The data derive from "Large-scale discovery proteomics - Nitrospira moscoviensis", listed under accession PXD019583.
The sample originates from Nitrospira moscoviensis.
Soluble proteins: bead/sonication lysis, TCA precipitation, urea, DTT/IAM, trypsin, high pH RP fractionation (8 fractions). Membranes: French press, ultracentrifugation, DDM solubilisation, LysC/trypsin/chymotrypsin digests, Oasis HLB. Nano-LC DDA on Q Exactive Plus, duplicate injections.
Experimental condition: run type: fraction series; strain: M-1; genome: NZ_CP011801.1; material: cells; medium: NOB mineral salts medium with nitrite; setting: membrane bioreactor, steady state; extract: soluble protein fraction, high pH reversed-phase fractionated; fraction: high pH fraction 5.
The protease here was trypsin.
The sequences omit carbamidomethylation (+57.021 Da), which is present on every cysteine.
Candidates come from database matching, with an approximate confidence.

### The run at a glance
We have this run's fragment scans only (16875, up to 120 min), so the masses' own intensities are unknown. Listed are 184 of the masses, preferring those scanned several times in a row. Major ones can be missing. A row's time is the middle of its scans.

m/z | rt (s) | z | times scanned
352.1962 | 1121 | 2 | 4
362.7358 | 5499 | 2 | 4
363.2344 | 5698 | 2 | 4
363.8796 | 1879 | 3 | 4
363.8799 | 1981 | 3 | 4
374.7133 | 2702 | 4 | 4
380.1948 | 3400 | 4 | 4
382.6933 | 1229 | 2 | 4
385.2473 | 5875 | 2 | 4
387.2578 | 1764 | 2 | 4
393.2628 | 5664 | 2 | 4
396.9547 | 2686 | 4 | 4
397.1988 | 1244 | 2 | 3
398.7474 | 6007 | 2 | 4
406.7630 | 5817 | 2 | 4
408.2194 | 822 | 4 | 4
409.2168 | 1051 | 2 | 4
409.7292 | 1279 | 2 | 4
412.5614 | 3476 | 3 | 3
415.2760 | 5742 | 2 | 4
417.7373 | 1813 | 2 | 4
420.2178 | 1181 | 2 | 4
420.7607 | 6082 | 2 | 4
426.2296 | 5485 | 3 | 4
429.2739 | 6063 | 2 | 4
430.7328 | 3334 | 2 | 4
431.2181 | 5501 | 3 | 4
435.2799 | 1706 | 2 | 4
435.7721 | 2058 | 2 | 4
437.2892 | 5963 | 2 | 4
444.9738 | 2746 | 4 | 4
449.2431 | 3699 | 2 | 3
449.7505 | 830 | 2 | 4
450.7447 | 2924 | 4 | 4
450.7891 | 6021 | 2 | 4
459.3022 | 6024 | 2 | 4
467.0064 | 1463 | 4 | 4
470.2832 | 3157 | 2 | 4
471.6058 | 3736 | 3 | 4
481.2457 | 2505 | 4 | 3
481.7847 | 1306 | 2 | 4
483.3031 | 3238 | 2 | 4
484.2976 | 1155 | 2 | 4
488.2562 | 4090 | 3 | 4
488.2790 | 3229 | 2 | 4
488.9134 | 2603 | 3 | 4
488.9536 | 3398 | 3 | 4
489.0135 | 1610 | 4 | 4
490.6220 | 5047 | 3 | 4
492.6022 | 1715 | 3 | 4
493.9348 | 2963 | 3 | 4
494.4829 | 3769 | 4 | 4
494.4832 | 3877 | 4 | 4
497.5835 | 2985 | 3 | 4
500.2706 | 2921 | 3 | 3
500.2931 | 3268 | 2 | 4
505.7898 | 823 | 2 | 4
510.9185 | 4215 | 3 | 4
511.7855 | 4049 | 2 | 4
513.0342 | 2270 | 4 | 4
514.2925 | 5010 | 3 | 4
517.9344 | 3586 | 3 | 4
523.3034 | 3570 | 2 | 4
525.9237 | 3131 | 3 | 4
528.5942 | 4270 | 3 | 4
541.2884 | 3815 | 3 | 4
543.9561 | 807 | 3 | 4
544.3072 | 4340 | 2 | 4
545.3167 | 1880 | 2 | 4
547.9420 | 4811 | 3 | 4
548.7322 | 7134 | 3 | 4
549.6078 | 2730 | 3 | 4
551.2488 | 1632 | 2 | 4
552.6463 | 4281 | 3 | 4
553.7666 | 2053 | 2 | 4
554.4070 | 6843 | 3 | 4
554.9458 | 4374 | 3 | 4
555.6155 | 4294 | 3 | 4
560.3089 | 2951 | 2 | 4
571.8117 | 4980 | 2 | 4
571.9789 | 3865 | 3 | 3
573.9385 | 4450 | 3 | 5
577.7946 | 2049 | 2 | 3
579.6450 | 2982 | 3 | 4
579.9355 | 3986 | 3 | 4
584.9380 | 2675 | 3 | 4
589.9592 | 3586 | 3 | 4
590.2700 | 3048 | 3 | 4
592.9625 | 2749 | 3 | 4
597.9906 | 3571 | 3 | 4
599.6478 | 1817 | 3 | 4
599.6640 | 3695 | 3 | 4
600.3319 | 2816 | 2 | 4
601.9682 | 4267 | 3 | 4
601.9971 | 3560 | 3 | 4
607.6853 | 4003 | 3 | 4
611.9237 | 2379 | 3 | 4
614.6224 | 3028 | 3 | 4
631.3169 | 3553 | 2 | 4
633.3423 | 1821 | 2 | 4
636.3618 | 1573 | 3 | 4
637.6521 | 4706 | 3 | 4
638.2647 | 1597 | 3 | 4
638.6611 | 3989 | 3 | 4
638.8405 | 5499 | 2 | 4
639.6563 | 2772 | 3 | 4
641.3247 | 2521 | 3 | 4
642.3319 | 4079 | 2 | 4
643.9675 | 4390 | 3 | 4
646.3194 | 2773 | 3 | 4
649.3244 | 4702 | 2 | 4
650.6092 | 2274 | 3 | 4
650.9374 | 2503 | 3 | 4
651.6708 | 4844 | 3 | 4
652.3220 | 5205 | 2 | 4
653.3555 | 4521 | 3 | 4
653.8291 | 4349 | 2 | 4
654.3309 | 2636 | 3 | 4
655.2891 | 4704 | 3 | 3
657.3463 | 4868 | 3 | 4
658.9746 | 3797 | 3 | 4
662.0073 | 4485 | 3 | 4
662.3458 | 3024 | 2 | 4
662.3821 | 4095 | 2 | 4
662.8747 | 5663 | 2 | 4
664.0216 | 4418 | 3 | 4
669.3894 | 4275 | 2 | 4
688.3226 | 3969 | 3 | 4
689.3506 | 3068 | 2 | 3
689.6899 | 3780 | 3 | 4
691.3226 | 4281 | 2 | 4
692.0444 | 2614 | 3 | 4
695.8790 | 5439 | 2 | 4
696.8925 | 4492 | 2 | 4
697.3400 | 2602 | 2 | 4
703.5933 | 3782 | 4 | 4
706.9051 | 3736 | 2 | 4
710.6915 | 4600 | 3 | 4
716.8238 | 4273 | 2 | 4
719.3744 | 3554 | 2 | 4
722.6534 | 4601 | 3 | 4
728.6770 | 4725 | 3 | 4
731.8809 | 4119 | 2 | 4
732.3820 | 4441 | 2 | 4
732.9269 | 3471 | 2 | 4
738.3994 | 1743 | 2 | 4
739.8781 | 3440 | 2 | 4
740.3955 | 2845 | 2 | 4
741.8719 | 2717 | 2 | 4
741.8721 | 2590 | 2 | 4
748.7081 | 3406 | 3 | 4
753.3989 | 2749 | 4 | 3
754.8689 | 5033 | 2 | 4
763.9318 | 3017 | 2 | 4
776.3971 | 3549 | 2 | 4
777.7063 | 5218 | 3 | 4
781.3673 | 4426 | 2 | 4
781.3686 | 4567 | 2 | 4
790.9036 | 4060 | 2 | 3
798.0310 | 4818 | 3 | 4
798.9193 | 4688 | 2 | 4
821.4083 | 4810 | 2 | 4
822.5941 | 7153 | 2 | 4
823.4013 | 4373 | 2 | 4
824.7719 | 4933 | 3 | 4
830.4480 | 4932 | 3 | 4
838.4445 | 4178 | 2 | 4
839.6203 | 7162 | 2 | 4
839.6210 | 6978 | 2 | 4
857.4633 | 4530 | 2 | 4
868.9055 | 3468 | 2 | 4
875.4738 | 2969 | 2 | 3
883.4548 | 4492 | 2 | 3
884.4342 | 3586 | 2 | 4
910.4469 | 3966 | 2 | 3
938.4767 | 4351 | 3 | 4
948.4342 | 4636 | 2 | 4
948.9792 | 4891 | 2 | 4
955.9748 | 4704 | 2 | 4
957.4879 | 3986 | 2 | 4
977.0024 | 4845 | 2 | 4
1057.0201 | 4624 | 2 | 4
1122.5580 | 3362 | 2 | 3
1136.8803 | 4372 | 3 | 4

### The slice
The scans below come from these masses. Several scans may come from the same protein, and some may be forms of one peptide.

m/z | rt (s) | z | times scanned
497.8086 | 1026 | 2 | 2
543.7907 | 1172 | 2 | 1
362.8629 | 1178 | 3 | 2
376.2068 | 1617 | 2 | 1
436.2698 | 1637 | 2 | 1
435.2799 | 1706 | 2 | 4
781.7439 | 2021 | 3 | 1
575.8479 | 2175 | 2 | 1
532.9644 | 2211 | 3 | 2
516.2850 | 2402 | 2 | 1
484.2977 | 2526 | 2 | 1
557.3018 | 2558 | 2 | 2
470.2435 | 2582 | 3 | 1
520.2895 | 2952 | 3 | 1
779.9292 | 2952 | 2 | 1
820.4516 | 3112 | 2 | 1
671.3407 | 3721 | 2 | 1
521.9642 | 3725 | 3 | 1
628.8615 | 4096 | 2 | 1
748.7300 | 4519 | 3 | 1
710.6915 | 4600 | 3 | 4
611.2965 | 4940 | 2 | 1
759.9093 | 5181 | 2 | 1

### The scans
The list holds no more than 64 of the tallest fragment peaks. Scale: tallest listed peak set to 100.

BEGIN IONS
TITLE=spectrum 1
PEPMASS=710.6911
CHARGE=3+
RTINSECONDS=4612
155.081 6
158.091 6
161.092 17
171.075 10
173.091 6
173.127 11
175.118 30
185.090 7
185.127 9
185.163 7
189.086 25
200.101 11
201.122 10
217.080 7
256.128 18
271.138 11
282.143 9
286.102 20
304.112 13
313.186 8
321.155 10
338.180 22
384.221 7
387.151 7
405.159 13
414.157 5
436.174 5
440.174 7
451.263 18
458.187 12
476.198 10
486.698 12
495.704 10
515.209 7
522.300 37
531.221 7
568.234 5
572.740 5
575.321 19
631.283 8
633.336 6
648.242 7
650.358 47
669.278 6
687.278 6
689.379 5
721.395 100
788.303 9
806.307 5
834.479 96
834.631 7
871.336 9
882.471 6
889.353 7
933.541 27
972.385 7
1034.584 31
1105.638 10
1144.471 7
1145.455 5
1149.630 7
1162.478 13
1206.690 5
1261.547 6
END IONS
Interpreted peaks: -
Top candidate: none found

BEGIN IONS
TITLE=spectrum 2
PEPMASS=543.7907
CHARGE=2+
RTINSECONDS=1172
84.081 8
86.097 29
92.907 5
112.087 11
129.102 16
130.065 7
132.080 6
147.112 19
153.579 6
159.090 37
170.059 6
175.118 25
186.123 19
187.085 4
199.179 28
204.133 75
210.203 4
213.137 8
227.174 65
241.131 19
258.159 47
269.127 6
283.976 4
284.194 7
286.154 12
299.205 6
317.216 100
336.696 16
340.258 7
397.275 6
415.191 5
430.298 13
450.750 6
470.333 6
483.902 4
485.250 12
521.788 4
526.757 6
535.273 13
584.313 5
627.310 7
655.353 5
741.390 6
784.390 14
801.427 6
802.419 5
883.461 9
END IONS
Interpreted peaks:
mz,ion
258.16,a_2
159.09,W immonium
175.12,y_1
336.70,y_6²⁺
535.27,prec-NH3²⁺
286.15,b_2
485.25,y_4-NH3
112.09,R-NH3 immonium
883.46,y_8-NH3
801.43,y_7
450.75,y_8²⁺
655.35,y_6-NH3
415.19,b_3
Top candidate: WVEAVGNRR
Confidence: 99%

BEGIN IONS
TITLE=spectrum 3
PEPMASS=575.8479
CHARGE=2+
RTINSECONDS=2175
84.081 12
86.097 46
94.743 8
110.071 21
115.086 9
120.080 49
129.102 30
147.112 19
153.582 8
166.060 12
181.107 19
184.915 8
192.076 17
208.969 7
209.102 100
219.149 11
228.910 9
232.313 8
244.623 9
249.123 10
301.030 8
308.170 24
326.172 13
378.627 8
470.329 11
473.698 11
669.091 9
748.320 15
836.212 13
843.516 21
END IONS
Interpreted peaks:
mz,ion
209.10,b_2
86.10,L/I immonium
129.10,y_1-H2O
308.17,b_3
843.52,y_8
110.07,H immonium
147.11,y_1
181.11,a_2
84.08,K-NH3 immonium
Top candidate: AHVAQLGLTIK
Confidence: 90%

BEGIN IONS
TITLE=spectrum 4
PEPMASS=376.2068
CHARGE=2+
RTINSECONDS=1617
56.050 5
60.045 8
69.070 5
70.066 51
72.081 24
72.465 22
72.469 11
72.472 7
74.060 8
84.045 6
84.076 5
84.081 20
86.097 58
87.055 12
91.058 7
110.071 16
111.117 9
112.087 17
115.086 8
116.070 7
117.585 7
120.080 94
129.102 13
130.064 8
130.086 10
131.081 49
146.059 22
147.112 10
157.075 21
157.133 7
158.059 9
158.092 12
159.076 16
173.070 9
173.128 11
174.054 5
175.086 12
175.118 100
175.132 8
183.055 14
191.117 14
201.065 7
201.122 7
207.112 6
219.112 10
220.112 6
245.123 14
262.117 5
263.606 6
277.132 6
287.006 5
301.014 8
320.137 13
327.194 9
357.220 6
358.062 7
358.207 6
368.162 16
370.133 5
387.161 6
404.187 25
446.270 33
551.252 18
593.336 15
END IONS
Interpreted peaks:
mz,ion
175.12,y_1
120.08,F immonium
86.10,L/I immonium
131.08,a_2
446.27,y_4
112.09,R-NH3 immonium
159.08,b_2
593.34,y_5
245.12,y_2-NH3
191.12,internal-AF-CO
158.09,y_1-NH3
173.13,internal-LS-CO
219.11,internal-AF
60.05,a_1
201.12,internal-LS
357.22,y_3-H2O
358.21,y_3-NH3
Top candidate: SAFALSR
Confidence: 60%
Other candidates: GTFSAIR (confidence 10%); another sequence or form (confidence 30%)

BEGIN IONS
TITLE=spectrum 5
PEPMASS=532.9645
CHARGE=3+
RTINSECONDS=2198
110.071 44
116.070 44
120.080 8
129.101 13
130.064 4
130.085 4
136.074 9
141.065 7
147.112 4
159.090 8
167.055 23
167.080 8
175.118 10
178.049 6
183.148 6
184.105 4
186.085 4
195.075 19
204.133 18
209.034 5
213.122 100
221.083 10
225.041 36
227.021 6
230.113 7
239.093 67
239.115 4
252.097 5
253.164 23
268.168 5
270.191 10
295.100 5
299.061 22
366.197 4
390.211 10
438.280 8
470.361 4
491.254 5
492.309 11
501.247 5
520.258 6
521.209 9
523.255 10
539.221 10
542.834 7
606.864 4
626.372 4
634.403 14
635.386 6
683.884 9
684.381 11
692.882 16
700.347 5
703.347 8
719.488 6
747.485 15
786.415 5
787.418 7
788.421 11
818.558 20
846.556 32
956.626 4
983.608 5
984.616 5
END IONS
Interpreted peaks:
mz,ion
213.12,y_2
110.07,H immonium
116.07,y_1
846.56,b_8
253.16,b_2-NH3
818.56,a_8
692.88,b_13²⁺
747.49,b_7
634.40,b_6
492.31,b_9²⁺
684.38,b_13-NH3²⁺
270.19,b_2
175.12,b_3-H2O²⁺
683.88,b_13-H2O²⁺
438.28,b_4
542.83,b_10²⁺
230.11,internal-TQ
719.49,a_7
984.62,b_9 isotope
268.17,b_5²⁺
983.61,b_9
186.09,internal-QG
239.12,internal-HT
606.86,b_11²⁺
626.37,b_12-H2O²⁺
Top candidate: IRPAPVLVHTQGDPP
Confidence: 99%

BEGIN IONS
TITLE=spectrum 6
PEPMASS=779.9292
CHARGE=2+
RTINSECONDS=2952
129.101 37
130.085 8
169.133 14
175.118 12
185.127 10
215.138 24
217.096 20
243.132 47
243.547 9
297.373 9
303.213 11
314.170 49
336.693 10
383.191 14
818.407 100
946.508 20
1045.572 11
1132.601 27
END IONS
Interpreted peaks:
mz,ion
818.41,y_7
314.17,b_3
243.13,b_2
1132.60,y_10
215.14,a_2
946.51,y_8
175.12,y_1
1045.57,y_9
185.13,internal-AL
Top candidate: LEALSVKPEFAAQR
Confidence: 99%

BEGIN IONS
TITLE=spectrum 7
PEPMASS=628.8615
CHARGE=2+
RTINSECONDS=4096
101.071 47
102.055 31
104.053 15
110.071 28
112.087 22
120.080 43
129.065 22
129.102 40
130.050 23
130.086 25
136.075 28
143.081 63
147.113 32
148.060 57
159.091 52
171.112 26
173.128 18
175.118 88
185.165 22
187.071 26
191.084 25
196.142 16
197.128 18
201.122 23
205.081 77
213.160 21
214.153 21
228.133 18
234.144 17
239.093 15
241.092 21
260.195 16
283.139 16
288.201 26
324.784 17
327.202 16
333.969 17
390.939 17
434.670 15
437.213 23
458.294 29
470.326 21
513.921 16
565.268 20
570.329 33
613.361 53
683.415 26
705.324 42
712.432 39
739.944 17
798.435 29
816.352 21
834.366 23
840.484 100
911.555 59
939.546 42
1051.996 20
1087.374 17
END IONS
Interpreted peaks:
mz,ion
840.48,b_7
205.08,y_2
911.56,a_8
148.06,y_1
613.36,b_5
101.07,Q immonium
939.55,b_8
712.43,b_6
102.06,E immonium
187.07,y_2-H2O
130.05,y_1-H2O
112.09,R-NH3 immonium
327.20,internal-VQV
Top candidate: TRELIVQVLGE
Confidence: 99%

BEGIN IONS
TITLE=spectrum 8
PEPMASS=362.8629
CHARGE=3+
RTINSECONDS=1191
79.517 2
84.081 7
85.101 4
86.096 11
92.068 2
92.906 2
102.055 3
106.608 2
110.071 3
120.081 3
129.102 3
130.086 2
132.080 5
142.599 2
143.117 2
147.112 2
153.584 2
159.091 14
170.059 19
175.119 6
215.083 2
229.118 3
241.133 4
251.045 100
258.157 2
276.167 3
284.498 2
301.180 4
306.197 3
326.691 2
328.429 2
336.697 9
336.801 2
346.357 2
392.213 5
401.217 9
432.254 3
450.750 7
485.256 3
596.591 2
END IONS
The same neutral mass as scan 2, at another charge and at about the same time. The peaks in common include that scan's y_1, y_6²⁺ and y_8²⁺.
Interpreted peaks:
mz,ion
159.09,W immonium
336.70,y_6²⁺
401.22,y_7²⁺
450.75,y_8²⁺
175.12,y_1
392.21,y_7-H2O²⁺
301.18,y_5²⁺
485.26,y_4-NH3
102.06,E immonium
258.16,a_2
Top candidate: WVEAVGNRR
Confidence: 99%

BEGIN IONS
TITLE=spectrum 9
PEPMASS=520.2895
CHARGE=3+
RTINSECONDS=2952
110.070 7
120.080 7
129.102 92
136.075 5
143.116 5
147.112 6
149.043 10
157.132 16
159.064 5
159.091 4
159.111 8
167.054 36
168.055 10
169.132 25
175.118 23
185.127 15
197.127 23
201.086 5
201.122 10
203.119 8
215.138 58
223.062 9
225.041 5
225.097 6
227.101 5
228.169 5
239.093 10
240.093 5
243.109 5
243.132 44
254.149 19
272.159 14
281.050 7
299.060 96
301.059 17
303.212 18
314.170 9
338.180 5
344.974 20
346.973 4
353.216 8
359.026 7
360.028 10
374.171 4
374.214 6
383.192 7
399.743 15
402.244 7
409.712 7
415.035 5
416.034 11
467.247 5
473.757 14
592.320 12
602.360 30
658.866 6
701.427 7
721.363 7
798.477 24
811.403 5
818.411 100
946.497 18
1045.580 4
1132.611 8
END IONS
The same neutral mass as scan 6, in a different charge state and at about the same time. Shared peaks include that scan's b_2, b_3, y_1, y_7, y_8, y_9 and y_10.
Interpreted peaks:
mz,ion
818.41,y_7
215.14,a_2
243.13,b_2
175.12,y_1
254.15,internal-ALS-H2O
946.50,y_8
272.16,internal-ALS
473.76,y_8²⁺
592.32,y_5
314.17,b_3
1132.61,y_10
120.08,F immonium
721.36,y_6
409.71,y_7²⁺
374.21,y_3
658.87,y_12²⁺
1045.58,y_9
374.17,internal-PEF
Top candidate: LEALSVKPEFAAQR
Confidence: 99%

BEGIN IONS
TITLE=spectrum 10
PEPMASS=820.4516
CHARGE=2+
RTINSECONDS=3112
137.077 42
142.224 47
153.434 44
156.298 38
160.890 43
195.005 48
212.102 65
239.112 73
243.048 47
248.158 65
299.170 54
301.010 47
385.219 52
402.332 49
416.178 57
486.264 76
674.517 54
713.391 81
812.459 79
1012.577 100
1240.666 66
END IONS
Interpreted peaks:
mz,ion
1012.58,y_9
713.39,y_6
812.46,y_7
486.26,y_4
239.11,internal-TH
1240.67,y_11
248.16,y_2
416.18,internal-AQTD
299.17,b_3
385.22,y_3
Top candidate: VAQTDLSLVNITHTK
Confidence: 99%

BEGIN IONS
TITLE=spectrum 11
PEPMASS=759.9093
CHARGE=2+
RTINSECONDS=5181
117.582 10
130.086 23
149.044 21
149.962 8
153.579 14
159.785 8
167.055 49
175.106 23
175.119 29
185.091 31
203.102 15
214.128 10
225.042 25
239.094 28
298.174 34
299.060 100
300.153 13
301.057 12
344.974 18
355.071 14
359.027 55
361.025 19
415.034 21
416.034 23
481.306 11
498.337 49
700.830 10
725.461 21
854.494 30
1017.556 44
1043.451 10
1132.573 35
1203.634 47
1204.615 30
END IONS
Interpreted peaks:
mz,ion
498.34,y_4
1203.63,y_10
1017.56,y_8
1132.57,y_9
298.17,b_3-H2O
185.09,b_2-H2O
854.49,y_7
175.12,y_1
175.11,a_2
725.46,y_6
203.10,b_2
300.15,internal-LAD
481.31,y_4-NH3
Top candidate: TTLADYENLPLLR
Confidence: 99%

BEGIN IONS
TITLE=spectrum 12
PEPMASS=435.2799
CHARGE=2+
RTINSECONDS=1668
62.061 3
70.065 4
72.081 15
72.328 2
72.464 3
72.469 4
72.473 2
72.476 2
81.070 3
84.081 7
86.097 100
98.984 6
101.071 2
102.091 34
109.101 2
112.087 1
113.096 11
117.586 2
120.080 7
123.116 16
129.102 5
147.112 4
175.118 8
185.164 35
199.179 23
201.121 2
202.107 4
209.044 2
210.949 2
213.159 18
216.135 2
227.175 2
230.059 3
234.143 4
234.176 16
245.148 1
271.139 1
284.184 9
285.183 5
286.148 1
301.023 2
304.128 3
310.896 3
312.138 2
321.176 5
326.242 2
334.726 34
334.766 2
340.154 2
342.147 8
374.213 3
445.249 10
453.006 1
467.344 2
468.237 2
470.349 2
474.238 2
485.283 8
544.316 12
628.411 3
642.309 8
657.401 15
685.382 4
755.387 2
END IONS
Interpreted peaks:
mz,ion
86.10,L/I immonium
185.16,a_2
213.16,b_2
657.40,y_6
72.08,V immonium
544.32,y_5
445.25,y_4
175.12,y_1
374.21,y_3
326.24,b_3
101.07,Q immonium
271.14,internal-AAQ
112.09,R-NH3 immonium
286.15,y_2-NH3
Top candidate: LVIVAAQR
Confidence: 99%

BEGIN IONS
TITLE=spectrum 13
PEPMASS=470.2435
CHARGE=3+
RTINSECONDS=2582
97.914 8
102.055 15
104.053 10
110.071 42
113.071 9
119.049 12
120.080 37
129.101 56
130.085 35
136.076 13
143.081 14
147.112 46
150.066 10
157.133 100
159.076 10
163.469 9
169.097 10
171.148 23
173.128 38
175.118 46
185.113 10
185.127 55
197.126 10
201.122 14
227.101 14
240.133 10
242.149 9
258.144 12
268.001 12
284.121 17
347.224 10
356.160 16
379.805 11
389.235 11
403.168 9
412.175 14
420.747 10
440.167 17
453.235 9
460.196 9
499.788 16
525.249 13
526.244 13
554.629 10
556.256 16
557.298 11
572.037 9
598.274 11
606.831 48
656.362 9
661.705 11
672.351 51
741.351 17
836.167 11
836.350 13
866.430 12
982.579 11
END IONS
Interpreted peaks:
mz,ion
157.13,a_2
129.10,y_1-H2O
185.13,b_2
672.35,y_6
147.11,y_1
110.07,H immonium
130.09,y_1-NH3
284.12,internal-PAD
556.26,y_11²⁺
102.06,E immonium
526.24,internal-PADLE
258.14,y_2-H2O
866.43,y_8
389.24,y_3
104.05,M immonium
453.24,b_10²⁺
242.15,internal-ALG
Top candidate: IALGGMGHPADLEK
Confidence: 99%

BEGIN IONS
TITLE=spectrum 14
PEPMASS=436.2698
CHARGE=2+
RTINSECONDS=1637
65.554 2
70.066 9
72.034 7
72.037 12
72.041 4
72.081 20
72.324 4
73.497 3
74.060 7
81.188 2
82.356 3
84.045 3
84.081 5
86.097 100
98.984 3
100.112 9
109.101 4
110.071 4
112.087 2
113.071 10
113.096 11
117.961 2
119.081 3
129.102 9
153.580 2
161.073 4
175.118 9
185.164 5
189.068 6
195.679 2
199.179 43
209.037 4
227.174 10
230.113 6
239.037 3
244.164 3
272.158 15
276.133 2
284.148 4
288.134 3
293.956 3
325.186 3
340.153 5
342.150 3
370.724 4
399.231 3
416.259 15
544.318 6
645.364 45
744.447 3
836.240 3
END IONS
Interpreted peaks:
mz,ion
86.10,L/I immonium
645.36,y_6
199.18,a_2
416.26,y_4
227.17,b_2
175.12,y_1
74.06,T immonium
230.11,internal-TQ
544.32,y_5
370.72,y_7-H2O²⁺
399.23,y_4-NH3
84.05,Q-NH3 immonium
112.09,R-NH3 immonium
Top candidate: LITQAGLR
Confidence: 98%

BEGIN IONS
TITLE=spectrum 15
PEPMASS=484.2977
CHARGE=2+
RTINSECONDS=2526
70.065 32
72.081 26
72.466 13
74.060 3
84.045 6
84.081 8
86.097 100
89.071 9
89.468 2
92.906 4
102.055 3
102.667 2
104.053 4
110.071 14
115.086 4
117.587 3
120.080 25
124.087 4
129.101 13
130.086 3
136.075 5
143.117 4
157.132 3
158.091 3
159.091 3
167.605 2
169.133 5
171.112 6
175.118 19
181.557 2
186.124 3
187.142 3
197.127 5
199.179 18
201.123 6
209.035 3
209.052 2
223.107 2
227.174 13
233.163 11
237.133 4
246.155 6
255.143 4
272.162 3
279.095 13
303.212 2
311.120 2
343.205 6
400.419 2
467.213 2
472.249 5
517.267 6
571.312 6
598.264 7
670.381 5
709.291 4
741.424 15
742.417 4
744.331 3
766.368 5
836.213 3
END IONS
Interpreted peaks:
mz,ion
86.10,L/I immonium
70.07,P immonium
72.08,V immonium
175.12,y_1
199.18,a_2
741.42,y_7
227.17,b_2
84.05,E-H2O immonium
171.11,internal-AV
571.31,y_5
343.21,y_3
472.25,y_4
670.38,y_6
255.14,y_2-NH3
143.12,internal-AV-CO
102.06,E immonium
158.09,y_1-NH3
Top candidate: LLAVVEAPR
Confidence: 99%

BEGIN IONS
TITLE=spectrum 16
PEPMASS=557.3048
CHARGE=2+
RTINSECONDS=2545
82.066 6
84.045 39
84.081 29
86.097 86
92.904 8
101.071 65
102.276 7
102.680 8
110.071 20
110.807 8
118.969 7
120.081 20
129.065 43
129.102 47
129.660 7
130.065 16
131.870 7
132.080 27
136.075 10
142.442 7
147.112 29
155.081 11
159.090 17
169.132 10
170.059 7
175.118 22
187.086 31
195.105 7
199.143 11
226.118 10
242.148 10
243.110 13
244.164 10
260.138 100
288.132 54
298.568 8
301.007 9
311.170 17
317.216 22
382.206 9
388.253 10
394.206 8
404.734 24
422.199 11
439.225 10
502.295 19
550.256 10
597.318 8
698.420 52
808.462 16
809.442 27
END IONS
Interpreted peaks:
mz,ion
260.14,a_2
86.10,L/I immonium
101.07,Q immonium
288.13,b_2
698.42,y_7
129.10,y_1-H2O
84.05,Q-NH3 immonium
147.11,y_1
84.08,K-NH3 immonium
809.44,y_8-NH3
317.22,y_3
502.30,y_5
159.09,W immonium
311.17,internal-PVN
243.11,internal-NAG
388.25,y_4
439.23,internal-QPVN
242.15,internal-AGL
382.21,internal-PVNA
Top candidate: TWQPVNAGLK
Confidence: 99%

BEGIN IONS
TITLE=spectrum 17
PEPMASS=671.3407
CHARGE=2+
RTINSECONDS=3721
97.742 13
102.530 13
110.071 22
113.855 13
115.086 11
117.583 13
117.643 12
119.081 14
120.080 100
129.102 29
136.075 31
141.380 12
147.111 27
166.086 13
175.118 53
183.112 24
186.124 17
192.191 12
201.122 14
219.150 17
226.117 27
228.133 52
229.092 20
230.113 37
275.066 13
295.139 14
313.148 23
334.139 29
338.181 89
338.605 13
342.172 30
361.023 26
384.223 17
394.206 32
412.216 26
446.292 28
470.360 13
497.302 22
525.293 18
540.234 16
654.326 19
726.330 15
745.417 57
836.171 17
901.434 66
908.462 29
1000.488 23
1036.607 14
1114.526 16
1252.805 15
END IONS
Interpreted peaks:
mz,ion
120.08,F immonium
338.18,y_2
901.43,y_7
175.12,y_1
228.13,b_2
136.08,Y immonium
342.17,b_3
1000.49,y_8
540.23,y_4
1114.53,y_9
Top candidate: INNVTFLSDYR
Confidence: 99%

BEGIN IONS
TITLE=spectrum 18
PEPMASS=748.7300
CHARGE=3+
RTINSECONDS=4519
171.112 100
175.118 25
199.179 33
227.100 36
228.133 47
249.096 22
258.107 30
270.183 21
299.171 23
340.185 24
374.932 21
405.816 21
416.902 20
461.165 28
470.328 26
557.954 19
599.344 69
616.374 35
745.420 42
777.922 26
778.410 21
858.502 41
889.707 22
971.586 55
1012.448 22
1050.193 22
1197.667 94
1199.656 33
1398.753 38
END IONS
Interpreted peaks:
mz,ion
171.11,b_2
1197.67,y_10
599.34,y_10²⁺
971.59,y_8
228.13,internal-VQ
745.42,y_6
858.50,y_7
1398.75,y_12
227.10,internal-PE
616.37,y_5
258.11,internal-QE
777.92,y_14²⁺
175.12,y_1
340.19,internal-PEL
299.17,internal-AVQ
270.18,b_3
Top candidate: VAVQEYGVSNPELLEALKER
Confidence: 99%

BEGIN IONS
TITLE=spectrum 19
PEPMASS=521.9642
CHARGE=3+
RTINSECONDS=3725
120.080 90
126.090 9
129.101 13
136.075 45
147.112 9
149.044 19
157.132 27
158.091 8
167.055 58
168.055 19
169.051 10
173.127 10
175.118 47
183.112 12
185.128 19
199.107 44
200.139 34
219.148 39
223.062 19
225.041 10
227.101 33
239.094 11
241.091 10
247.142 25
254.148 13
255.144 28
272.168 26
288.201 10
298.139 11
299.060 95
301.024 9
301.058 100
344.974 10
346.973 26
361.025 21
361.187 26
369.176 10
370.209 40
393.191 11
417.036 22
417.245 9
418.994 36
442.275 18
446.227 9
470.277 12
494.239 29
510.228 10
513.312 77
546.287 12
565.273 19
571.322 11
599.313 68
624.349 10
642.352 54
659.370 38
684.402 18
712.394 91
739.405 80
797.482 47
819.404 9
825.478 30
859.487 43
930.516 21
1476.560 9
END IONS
Interpreted peaks:
mz,ion
712.39,b_6
739.41,y_7
513.31,y_5
599.31,b_5
642.35,y_6
175.12,y_1
797.48,a_7
370.21,y_7²⁺
825.48,b_7
255.14,y_2-NH3
272.17,y_2
442.28,y_4
684.40,a_6
298.14,internal-PEA
369.18,internal-PEAA
624.35,y_6-H2O
158.09,y_1-NH3
Top candidate: ARIEELIPEAAVPR
Confidence: 99%

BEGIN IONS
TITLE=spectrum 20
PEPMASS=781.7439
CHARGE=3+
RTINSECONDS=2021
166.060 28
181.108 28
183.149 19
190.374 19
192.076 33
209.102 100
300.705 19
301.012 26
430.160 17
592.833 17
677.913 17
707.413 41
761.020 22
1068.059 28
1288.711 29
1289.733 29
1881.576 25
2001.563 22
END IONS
Interpreted peaks: -
Top candidate: unassigned

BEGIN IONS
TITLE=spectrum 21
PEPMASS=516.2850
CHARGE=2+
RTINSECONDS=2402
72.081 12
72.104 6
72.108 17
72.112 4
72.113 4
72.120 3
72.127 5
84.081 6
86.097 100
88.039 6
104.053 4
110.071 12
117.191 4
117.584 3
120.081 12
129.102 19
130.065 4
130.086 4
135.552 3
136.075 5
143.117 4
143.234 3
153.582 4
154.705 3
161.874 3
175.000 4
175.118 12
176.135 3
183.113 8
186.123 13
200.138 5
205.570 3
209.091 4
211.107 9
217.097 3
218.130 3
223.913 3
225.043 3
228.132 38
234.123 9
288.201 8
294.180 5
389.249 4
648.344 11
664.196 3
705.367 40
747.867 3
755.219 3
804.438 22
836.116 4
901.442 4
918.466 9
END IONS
Interpreted peaks:
mz,ion
86.10,L/I immonium
705.37,y_6
228.13,b_2
804.44,y_7
175.12,y_1
72.08,V immonium
648.34,y_5
918.47,y_8
211.11,b_2-NH3
288.20,y_2
200.14,a_2
901.44,y_8-NH3
104.05,M immonium
389.25,y_3
Top candidate: INVGMQTIR
Confidence: 99%

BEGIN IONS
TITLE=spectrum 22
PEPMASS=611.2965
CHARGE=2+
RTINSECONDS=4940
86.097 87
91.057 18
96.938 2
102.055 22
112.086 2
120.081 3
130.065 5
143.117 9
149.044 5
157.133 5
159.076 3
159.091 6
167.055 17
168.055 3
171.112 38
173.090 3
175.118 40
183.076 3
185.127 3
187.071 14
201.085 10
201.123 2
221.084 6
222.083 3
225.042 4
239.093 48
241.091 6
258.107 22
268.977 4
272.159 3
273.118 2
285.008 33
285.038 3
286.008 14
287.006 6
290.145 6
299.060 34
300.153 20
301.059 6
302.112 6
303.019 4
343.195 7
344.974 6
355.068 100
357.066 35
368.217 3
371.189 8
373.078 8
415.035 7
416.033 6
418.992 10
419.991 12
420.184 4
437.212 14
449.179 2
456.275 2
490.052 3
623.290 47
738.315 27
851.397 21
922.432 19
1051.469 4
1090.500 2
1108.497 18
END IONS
Interpreted peaks:
mz,ion
86.10,L/I immonium
623.29,y_4
175.12,y_1
171.11,b_2
738.32,y_5
102.06,E immonium
258.11,internal-GEA
851.40,y_6
300.15,b_3
922.43,y_7
1108.50,y_9
187.07,internal-GE
437.21,y_3
201.09,internal-EA
143.12,a_2
371.19,b_4
343.20,a_4
302.11,internal-DW
290.15,y_2
159.09,W immonium
157.13,internal-AL-CO
1051.47,y_8
420.18,y_3-NH3
272.16,a_3
183.08,internal-EA-H2O
185.13,internal-AL
159.08,internal-GE-CO
173.09,internal-EA-CO
120.08,F immonium
273.12,y_2-NH3
449.18,internal-DWF
112.09,R-NH3 immonium
Top candidate: LGEALDWFDR
Confidence: 99%

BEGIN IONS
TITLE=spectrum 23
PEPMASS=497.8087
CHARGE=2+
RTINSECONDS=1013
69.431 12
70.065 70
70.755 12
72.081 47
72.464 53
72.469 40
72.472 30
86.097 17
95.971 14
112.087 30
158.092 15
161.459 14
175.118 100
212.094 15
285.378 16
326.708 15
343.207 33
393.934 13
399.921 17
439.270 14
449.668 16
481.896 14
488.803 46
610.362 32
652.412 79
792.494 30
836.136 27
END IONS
Interpreted peaks:
mz,ion
175.12,y_1
652.41,y_6
70.07,P immonium
72.08,V immonium
488.80,prec-H2O²⁺
343.21,b_3
610.36,b_6
112.09,R-NH3 immonium
86.10,L/I immonium
158.09,y_1-NH3
326.71,y_6²⁺
Top candidate: VSRPVAPIR
Confidence: 90%

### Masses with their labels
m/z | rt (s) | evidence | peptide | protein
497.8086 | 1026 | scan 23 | VSRPVAPIR | Uncharacterized protein (A0A0K2GA63)
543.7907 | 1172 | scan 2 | WVEAVGNRR | Putative Proteasome, alpha subunit (A0A0K2G8P9)
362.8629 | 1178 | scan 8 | WVEAVGNRR | Putative Proteasome, alpha subunit (A0A0K2G8P9)
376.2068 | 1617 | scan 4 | SAFALSR (uncertain) | cobP, if the peptide is right
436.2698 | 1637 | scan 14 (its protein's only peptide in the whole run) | LITQAGLR | Putative Methyltransferase (A0A0K2GJ46) (rests on one peptide)
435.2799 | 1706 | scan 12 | LVIVAAQR | rpoZ
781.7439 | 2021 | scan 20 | no label | -
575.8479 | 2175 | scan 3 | AHVAQLGLTIK | Putative Universal stress protein (A0A0K2G9E5)
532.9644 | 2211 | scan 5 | IRPAPVLVHTQGDPP | cobP
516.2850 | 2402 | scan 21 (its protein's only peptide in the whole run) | INVGMQTIR | Uncharacterized protein (A0A0K2GJ21) (rests on one peptide)
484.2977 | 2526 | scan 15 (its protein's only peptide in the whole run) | LLAVVEAPR | dabA (rests on one peptide)
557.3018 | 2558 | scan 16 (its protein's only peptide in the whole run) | TWQPVNAGLK | Photosynthesis system II assembly factor Ycf48/Hcf136-like domain-containing protein (A0A0K2GAL8) (rests on one peptide)
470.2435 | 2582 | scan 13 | IALGGMGHPADLEK | Putative Proteasome, alpha subunit (A0A0K2G8P9)
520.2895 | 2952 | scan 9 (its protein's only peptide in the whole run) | LEALSVKPEFAAQR | Uncharacterized protein (A0A0K2GGX9) (rests on one peptide)
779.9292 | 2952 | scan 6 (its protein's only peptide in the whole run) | LEALSVKPEFAAQR | Uncharacterized protein (A0A0K2GGX9) (rests on one peptide)
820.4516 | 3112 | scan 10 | VAQTDLSLVNITHTK | Putative thiol peroxidase (Modular protein) (A0A0K2G9J1)
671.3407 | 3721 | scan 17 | INNVTFLSDYR | Putative thiol peroxidase (Modular protein) (A0A0K2G9J1)
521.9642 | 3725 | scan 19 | ARIEELIPEAAVPR | DNA2/NAM7 helicase helicase domain-containing protein (A0A0K2G6J9)
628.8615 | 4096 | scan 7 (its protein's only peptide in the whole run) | TRELIVQVLGE | YjbQ family protein (A0A0K2G8E6) (rests on one peptide)
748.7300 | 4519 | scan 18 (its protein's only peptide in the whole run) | VAVQEYGVSNPELLEALKER | Putative Uroporphyrinogen III synthase HemD (A0A0K2GJX4) (rests on one peptide)
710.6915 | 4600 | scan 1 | no label | -
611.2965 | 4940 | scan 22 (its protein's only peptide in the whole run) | LGEALDWFDR | nuoL (rests on one peptide)
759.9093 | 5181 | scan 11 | TTLADYENLPLLR | DNA2/NAM7 helicase helicase domain-containing protein (A0A0K2G6J9)

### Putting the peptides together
- Scans 2, 8 and 13: 2 peptides of Putative Proteasome, alpha subunit (NITMOv2_0804, A0A0K2G8P9). These scans cover residues 8-16 and 57-70 of its 272 residues.
- Scans 10 and 17: 2 peptides of Putative thiol peroxidase (Modular protein) (NITMOv2_1093, A0A0K2G9J1). These scans cover residues 77-91 and 150-160 of its 220 residues.
- Scans 11 and 19: 2 peptides of DNA2/NAM7 helicase helicase domain-containing protein (NITMOv2_0128, A0A0K2G6J9). These scans cover residues 308-320 and 357-370 of its 485 residues.